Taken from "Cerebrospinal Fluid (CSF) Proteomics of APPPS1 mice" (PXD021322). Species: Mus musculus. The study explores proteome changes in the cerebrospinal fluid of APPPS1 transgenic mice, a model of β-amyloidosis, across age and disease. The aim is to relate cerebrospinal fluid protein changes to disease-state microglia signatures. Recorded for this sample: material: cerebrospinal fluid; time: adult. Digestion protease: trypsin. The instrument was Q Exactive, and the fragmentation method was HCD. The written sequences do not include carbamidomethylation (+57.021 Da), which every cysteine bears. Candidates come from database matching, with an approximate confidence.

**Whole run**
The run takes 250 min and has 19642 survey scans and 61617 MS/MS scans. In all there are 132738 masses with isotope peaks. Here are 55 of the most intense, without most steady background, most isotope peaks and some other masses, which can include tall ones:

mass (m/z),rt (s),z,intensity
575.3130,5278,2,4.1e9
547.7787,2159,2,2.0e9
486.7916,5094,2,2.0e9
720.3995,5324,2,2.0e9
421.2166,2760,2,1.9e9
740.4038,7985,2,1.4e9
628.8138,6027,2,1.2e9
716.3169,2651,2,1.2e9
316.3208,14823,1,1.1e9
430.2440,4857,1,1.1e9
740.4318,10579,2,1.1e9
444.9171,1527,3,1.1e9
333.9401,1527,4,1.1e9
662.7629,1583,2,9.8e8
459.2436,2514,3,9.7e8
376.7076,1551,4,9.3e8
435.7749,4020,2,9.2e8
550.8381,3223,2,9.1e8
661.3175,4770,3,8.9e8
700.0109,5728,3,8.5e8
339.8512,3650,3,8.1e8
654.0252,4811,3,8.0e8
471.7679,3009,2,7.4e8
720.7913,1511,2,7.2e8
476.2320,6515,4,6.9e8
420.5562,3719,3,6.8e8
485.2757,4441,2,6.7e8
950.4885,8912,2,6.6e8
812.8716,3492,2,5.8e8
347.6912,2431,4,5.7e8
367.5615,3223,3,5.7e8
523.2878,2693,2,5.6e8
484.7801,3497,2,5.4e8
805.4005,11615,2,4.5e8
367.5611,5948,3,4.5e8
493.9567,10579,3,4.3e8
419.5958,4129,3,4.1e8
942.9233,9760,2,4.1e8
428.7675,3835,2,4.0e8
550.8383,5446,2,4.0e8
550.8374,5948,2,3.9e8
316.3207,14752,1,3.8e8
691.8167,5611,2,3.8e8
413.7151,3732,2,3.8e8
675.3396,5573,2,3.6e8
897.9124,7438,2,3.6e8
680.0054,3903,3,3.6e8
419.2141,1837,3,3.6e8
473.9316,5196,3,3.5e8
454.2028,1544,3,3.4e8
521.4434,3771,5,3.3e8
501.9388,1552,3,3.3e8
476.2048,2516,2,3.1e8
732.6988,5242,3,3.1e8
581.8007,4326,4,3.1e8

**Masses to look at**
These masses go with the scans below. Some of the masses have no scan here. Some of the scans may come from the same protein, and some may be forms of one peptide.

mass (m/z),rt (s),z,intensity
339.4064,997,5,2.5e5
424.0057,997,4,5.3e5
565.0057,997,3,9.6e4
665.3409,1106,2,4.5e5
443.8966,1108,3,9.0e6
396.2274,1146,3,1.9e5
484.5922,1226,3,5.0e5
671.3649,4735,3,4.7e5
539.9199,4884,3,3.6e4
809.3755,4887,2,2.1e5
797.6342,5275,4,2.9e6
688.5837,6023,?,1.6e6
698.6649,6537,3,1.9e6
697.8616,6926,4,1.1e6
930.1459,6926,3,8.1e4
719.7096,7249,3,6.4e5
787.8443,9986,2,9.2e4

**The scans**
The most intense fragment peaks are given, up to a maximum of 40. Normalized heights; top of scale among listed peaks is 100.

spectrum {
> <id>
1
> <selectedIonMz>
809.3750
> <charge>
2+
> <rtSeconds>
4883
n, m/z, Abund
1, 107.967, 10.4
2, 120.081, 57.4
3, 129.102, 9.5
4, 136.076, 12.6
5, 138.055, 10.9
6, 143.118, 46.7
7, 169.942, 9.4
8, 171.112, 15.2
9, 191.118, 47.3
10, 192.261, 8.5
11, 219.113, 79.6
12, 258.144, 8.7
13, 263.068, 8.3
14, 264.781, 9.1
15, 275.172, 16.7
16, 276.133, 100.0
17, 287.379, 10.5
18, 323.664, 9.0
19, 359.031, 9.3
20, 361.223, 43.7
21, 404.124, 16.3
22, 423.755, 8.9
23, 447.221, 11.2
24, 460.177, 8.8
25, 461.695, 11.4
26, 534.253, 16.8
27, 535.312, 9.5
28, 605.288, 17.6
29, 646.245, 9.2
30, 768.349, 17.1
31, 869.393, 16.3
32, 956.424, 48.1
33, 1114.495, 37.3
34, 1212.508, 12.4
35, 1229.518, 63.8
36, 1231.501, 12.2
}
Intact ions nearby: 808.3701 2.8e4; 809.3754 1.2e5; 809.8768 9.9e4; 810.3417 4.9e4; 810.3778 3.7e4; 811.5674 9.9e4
Marked peaks: imm F (120.081), y_1-H2O (129.102), imm Y (136.076), int GI-CO (143.118), int GI (171.112), a_2 (191.118), b_2 (219.113), y_2-NH3 (258.144), y_2 (275.172), b_3 (276.133), y_4 (447.221), y_5 (534.253), y_6 (605.288), y_7 (768.349), y_8 (869.393), y_9 (956.424), y_11 (1114.495), y_12-NH3 (1212.508), y_12 (1229.518)
Hits:
#1 FAGIDGTSTYASGDQK (prob. 99%)
Protein: Transforming growth factor beta-2 proprotein (Tgfb2, P27090)

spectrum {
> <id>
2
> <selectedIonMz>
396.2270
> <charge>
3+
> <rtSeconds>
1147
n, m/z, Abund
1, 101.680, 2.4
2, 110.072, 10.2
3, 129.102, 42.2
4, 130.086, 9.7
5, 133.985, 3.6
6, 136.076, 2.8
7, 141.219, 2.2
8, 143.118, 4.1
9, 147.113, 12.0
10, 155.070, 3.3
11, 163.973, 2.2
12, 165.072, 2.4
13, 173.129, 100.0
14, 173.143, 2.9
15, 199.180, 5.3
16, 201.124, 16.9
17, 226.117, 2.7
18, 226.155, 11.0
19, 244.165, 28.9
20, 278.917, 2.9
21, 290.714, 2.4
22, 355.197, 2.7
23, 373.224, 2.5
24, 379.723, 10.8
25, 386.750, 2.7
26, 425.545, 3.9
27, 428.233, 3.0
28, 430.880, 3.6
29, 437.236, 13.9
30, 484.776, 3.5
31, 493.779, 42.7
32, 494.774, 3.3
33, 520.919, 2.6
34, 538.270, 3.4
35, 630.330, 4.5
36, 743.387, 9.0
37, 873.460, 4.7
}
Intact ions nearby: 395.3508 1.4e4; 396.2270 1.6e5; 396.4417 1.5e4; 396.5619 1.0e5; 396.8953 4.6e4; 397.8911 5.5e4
Marked peaks: y_1-H2O (129.102), y_1-NH3 (130.086), y_1 (147.113), a_2 (173.129), b_2 (201.124), y_2-H2O (226.155), y_2 (244.165), y_3-H2O (355.197), y_6++ (379.723), y_7-H2O++ (428.233), y_7++ (437.236), y_8-H2O++ (484.776), y_8++ (493.779), y_7 (873.460)
Hits:
#1 SLIDKEKEPK (prob. 99%)
Protein: Versican core protein (Vcan, Q62059)

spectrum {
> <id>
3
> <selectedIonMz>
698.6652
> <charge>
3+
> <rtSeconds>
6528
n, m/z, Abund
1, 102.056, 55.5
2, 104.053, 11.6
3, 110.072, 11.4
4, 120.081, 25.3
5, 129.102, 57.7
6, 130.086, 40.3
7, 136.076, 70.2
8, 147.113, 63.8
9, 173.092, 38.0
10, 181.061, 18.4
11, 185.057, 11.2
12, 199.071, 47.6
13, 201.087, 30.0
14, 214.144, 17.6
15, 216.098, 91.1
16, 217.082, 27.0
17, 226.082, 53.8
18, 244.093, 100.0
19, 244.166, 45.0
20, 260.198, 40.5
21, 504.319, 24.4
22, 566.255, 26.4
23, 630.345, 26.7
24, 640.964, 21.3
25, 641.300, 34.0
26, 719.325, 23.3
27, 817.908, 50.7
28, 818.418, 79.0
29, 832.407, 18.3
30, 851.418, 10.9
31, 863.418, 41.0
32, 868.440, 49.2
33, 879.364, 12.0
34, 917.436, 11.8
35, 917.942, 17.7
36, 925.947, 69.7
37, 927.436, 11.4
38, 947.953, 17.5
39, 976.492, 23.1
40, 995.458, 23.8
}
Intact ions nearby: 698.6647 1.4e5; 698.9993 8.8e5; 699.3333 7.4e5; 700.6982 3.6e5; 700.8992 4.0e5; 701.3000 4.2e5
Marked peaks: imm E (102.056), imm M (104.053), y_1-H2O (129.102), y_1-NH3 (130.086), imm Y (136.076), y_1 (147.113), int DT-H2O (199.071), a_2 (216.098), int DT (217.082), b_2-H2O (226.082), b_2 (244.093), y_2 (260.198), y_4 (504.319), y_13++ (817.908), y_7 (863.418), y_14++ (868.440), y_15-NH3++ (917.436), y_15-NH3++ iso1 (917.942), y_15++ (925.947), y_8 (976.492)
Hits:
#1 NEDTPNRQYLDEDMLLK (prob. 99%)
Protein: Secretogranin-2 (Scg2, Q03517)

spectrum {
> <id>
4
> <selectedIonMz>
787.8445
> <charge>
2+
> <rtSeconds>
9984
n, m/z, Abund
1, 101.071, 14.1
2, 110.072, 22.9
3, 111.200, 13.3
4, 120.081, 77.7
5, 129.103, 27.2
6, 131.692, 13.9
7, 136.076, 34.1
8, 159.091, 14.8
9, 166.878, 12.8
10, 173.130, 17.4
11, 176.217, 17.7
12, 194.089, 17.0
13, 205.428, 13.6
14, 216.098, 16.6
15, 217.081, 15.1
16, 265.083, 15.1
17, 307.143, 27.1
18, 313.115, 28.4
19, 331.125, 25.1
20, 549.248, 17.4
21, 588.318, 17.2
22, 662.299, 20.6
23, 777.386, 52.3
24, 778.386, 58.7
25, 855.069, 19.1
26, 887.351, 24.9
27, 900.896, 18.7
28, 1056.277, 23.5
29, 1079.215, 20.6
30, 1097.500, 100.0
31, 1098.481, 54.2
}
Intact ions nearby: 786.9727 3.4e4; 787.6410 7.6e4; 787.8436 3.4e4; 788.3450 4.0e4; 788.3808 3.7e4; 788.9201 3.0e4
Marked peaks: imm F (120.081), y_1-H2O (129.103), b_2 (217.081), y_2 (307.143), b_3-H2O (313.115), b_3 (331.125), y_8++ (549.248), y_6 (887.351), y_8 (1097.500)
Hits:
#1 DTNFPICIFCCK (prob. 90%)
Protein: Hepcidin (Hamp, Q9EQ21)

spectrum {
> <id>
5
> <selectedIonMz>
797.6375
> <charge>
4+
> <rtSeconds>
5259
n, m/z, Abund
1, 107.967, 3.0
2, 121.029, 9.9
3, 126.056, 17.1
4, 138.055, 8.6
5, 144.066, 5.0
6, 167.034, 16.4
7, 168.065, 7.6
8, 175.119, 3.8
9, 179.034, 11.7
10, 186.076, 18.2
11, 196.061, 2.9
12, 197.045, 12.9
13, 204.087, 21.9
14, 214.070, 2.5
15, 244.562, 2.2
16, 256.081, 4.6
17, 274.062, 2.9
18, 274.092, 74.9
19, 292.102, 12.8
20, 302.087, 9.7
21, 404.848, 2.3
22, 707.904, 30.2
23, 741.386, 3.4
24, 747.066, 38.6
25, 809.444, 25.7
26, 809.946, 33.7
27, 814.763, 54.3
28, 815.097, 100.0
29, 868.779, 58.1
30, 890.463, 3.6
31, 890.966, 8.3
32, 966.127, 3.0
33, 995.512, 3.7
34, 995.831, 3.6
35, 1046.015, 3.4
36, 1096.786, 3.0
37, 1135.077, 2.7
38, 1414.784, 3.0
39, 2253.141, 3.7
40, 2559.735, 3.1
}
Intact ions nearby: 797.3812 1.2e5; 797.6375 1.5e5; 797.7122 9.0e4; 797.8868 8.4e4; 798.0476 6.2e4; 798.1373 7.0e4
Marked peaks: none
Hits: unidentified

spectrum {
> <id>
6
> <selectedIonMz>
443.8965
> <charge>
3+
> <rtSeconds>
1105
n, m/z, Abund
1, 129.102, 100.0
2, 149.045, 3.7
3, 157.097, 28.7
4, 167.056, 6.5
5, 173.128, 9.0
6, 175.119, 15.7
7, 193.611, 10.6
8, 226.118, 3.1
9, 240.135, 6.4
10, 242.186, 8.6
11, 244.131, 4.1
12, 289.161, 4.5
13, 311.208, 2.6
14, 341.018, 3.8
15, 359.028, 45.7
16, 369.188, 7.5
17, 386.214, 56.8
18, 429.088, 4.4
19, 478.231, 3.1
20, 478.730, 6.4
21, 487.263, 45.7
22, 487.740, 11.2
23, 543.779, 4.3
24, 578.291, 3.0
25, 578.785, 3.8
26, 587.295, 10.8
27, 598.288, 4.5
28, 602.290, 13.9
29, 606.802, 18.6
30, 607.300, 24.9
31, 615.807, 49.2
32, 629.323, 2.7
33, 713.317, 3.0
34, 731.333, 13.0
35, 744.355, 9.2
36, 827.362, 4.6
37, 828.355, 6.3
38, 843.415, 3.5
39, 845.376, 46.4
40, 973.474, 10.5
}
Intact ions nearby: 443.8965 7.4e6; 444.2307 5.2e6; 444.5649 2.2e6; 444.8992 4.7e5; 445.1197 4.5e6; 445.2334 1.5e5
Marked peaks: a_2 (129.102), b_2 (157.097), y_1 (175.119), y_3++ (193.611), b_3-H2O (226.118), int LK (242.186), b_3 (244.131), y_2 (289.161), y_3-NH3 (369.188), y_3 (386.214), y_8-H2O++ (478.231), y_8-NH3++ (478.730), y_4 (487.263), y_9++ (543.779), b_11++ (578.291), y_10-NH3++ (578.785), y_10++ (587.295), y_5 (602.290), y_11-H2O++ (606.802), y_11-NH3++ (607.300), y_11++ (615.807), y_6-H2O (713.317), y_6 (731.333), y_7-H2O (827.362), y_7-NH3 (828.355), b_8 (843.415), y_7 (845.376), y_8 (973.474)
Hits:
#1 VGSLKNEDTPNR (prob. 99%)
Protein: Secretogranin-2 (Scg2, Q03517)

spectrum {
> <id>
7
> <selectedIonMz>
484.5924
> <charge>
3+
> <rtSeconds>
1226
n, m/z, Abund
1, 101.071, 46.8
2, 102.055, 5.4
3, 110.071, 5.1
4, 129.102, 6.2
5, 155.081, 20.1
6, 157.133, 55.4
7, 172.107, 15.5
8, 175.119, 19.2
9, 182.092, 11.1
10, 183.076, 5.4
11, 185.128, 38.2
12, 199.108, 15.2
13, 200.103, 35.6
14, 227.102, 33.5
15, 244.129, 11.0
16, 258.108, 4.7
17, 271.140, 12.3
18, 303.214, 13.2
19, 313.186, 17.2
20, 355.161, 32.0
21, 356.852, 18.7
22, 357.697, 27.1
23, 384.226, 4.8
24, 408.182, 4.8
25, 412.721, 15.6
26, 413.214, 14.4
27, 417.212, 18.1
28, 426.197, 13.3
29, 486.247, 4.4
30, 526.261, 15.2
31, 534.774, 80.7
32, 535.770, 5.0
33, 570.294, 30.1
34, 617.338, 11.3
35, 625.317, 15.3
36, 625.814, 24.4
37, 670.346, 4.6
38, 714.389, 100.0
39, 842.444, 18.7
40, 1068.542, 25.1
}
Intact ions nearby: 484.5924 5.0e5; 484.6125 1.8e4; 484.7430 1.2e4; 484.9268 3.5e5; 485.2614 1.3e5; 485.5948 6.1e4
Marked peaks: imm Q (101.071), imm E (102.055), int PG (155.081), a_2 (157.133), int AQ-CO (172.107), y_1 (175.119), b_2 (185.128), int PE-CO (199.108), int AQ (200.103), int PE (227.102), int EQ (258.108), int AQA (271.140), y_2 (303.214), b_3 (313.186), int PEQ (355.161), y_6++ (357.697), b_4 (384.226), y_7-H2O++ (412.721), y_7-NH3++ (413.214), int QAPE (426.197), y_8++ (486.247), y_9-NH3++ (526.261), y_9++ (534.774), y_10++ (570.294), y_5 (617.338), y_11-H2O++ (625.317), y_11-NH3++ (625.814), y_6 (714.389), y_7 (842.444), y_9 (1068.542)
Hits:
#1 LAQAPEQPGQEKR (prob. 99%)
Protein: Brorin (Vwc2, Q8C8N3)

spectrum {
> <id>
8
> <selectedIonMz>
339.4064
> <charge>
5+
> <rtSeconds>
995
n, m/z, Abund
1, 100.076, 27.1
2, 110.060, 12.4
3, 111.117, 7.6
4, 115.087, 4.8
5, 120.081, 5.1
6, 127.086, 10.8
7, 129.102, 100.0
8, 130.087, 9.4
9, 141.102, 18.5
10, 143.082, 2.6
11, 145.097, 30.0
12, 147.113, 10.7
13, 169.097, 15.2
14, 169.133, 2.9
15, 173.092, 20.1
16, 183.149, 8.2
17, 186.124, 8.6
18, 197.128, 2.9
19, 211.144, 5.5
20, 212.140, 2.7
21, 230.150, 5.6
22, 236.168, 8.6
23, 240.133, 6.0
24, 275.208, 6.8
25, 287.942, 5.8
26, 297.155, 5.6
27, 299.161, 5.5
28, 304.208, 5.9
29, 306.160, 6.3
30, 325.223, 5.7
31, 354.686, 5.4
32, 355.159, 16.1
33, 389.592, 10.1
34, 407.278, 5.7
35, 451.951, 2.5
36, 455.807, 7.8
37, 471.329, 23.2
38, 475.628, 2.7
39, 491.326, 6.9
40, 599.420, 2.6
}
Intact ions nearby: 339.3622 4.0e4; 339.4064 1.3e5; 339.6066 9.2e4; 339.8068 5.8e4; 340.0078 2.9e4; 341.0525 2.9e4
Marked peaks: y_1-H2O (129.102), y_1-NH3 (130.087), a_2 (145.097), y_1 (147.113), b_2 (173.092), y_4++ (236.168), int PAA (240.133), y_2 (275.208), y_8+++ (304.208), int KPV (325.223), int PAAD (355.159), y_11+++ (389.592), y_7++ (407.278), y_8++ (455.807), y_4 (471.329), y_9++ (491.326), y_5 (599.420)
Hits:
#1 ATPAADGKAPLTKPVKK (prob. 99%)
Protein: Cell cycle exit and neuronal differentiation protein 1 (Cend1, Q9JKC6)

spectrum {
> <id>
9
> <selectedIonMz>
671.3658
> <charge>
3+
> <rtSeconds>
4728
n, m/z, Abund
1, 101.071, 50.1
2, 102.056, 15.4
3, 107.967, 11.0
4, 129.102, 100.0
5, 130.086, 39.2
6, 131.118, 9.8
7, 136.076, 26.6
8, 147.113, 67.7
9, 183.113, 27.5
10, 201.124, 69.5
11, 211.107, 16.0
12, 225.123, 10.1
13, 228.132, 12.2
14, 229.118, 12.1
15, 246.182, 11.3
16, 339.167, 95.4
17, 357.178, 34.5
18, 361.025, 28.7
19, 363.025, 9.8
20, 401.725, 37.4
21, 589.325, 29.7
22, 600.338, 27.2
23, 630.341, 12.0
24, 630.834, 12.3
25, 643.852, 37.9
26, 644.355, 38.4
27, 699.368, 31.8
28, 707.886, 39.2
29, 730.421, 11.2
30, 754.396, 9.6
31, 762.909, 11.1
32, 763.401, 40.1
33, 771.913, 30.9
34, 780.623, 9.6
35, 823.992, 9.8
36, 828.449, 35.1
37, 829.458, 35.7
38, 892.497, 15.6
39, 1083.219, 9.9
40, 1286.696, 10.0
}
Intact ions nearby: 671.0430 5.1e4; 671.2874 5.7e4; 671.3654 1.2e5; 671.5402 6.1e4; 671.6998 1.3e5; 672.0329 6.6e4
Marked peaks: imm Q (101.071), a_1 (102.056), y_1-H2O (129.102), y_1-NH3 (130.086), y_1 (147.113), a_2 (201.124), b_2-H2O (211.107), int VQ (228.132), b_2 (229.118), y_2 (246.182), b_3-H2O (339.167), b_3 (357.178), y_12++ (600.338), y_13++ (643.852), y_13++ iso1 (644.355), y_14-NH3++ (699.368), y_14++ (707.886), y_15-H2O++ (762.909), y_15-NH3++ (763.401), y_15++ (771.913), y_16++ (828.449), y_17++ (892.497), y_13 (1286.696)
Hits:
#1 Q[Deamidated]VQLQQSGSELVRPGASVK (prob. 85%)
Protein: ScFv 6H8 protein (scFv 6H8, Q7TQM2)

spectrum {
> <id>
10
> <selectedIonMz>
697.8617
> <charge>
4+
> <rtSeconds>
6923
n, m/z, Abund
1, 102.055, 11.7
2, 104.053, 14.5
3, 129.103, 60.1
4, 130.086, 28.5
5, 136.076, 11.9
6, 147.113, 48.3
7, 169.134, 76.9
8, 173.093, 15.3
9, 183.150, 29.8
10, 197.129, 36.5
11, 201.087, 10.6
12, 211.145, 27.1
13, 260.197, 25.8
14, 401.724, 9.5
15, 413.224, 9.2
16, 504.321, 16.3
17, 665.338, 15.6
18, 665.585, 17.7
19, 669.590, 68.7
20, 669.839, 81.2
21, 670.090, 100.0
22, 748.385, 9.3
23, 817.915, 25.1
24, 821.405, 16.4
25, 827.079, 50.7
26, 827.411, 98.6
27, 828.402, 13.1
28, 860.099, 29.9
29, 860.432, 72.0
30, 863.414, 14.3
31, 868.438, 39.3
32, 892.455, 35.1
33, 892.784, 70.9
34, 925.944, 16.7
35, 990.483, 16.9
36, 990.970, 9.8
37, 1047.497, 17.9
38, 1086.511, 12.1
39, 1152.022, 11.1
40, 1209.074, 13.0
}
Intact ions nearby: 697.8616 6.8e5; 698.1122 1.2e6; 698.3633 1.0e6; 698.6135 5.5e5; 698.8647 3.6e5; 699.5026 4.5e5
Against scan 3, the neutral mass is about 694.44 Da heavier. Recurring here: that scan's y_1, y_2, y_4, y_7, y_13++, y_14++ and y_15++.
Marked peaks: imm E (102.055), imm M (104.053), y_1-H2O (129.103), y_1-NH3 (130.086), imm Y (136.076), y_1 (147.113), a_2 (183.150), b_2 (211.145), y_2 (260.197), y_4 (504.321), y_23++++ (669.590), y_23++++ iso1 (669.839), y_23++++ iso2 (670.090), y_6 (748.385), y_13++ (817.915), y_21+++ (827.079), y_21+++ iso1 (827.411), y_22+++ (860.099), y_22+++ iso1 (860.432), y_7 (863.414), y_14++ (868.438), y_23+++ (892.455), y_23+++ iso1 (892.784), y_15++ (925.944), y_16++ (990.483), y_17++ (1047.497)
Hits:
#1 IPVGSLKNEDTPNRQYLDEDMLLK (prob. 99%)
Protein: Secretogranin-2 (Scg2, Q03517)

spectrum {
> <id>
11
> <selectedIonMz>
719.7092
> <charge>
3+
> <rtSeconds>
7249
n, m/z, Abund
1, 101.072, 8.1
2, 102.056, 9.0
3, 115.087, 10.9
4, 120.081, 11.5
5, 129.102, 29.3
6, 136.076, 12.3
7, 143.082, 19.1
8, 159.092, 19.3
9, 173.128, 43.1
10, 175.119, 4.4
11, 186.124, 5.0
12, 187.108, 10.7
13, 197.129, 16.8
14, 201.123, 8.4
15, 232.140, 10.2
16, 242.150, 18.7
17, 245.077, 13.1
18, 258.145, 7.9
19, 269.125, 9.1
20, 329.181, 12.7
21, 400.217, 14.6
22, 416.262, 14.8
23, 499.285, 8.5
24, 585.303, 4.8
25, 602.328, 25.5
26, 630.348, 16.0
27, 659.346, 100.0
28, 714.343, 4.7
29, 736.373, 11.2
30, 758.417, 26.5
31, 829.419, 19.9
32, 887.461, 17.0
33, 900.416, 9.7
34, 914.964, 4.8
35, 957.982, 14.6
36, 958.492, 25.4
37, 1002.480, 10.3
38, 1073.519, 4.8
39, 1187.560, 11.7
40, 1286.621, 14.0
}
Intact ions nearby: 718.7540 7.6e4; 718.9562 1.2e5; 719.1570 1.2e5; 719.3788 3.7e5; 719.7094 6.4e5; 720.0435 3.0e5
Marked peaks: imm Q (101.072), imm E (102.056), y_1 (175.119), b_3 (329.181), y_7 (758.417), y_16-NH3++ (829.419), y_18++ (914.964)
Hits:
#1 SQLGPTANLSLEMGTGQLPSR (prob. 50%)
Protein: Aryl hydrocarbon receptor nuclear translocator (Arnt, P53762), if the peptide is right

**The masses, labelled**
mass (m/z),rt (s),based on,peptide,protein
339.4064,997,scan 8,ATPAADGKAPLTKPVKK,Cend1
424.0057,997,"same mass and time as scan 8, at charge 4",ATPAADGKAPLTKPVKK,Cend1
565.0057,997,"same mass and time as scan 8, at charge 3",ATPAADGKAPLTKPVKK,Cend1
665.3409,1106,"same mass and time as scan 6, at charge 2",VGSLKNEDTPNR,Scg2
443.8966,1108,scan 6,VGSLKNEDTPNR,Scg2
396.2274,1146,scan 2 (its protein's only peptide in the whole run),SLIDKEKEPK,Vcan (rests on one peptide)
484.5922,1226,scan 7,LAQAPEQPGQEKR,Vwc2
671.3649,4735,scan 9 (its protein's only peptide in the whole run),Q[Deamidated]VQLQQSGSELVRPGASVK,scFv 6H8 (rests on one peptide)
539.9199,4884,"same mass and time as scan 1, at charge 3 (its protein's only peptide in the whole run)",FAGIDGTSTYASGDQK,Tgfb2 (rests on one peptide)
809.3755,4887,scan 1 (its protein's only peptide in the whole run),FAGIDGTSTYASGDQK,Tgfb2 (rests on one peptide)
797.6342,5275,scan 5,unknown,-
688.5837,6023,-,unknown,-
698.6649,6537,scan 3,NEDTPNRQYLDEDMLLK,Scg2
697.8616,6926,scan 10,IPVGSLKNEDTPNRQYLDEDMLLK,Scg2
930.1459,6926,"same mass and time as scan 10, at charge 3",IPVGSLKNEDTPNRQYLDEDMLLK,Scg2
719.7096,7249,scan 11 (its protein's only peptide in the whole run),SQLGPTANLSLEMGTGQLPSR (uncertain),"Arnt, if the peptide is right (rests on one peptide)"
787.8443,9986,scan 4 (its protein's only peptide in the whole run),DTNFPICIFCCK,Hamp (rests on one peptide)

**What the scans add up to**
- Scans 3, 6 and 10: 3 peptides of Secretogranin-2 (Scg2, Q03517). These scans cover residues 569-592 of its 617 residues.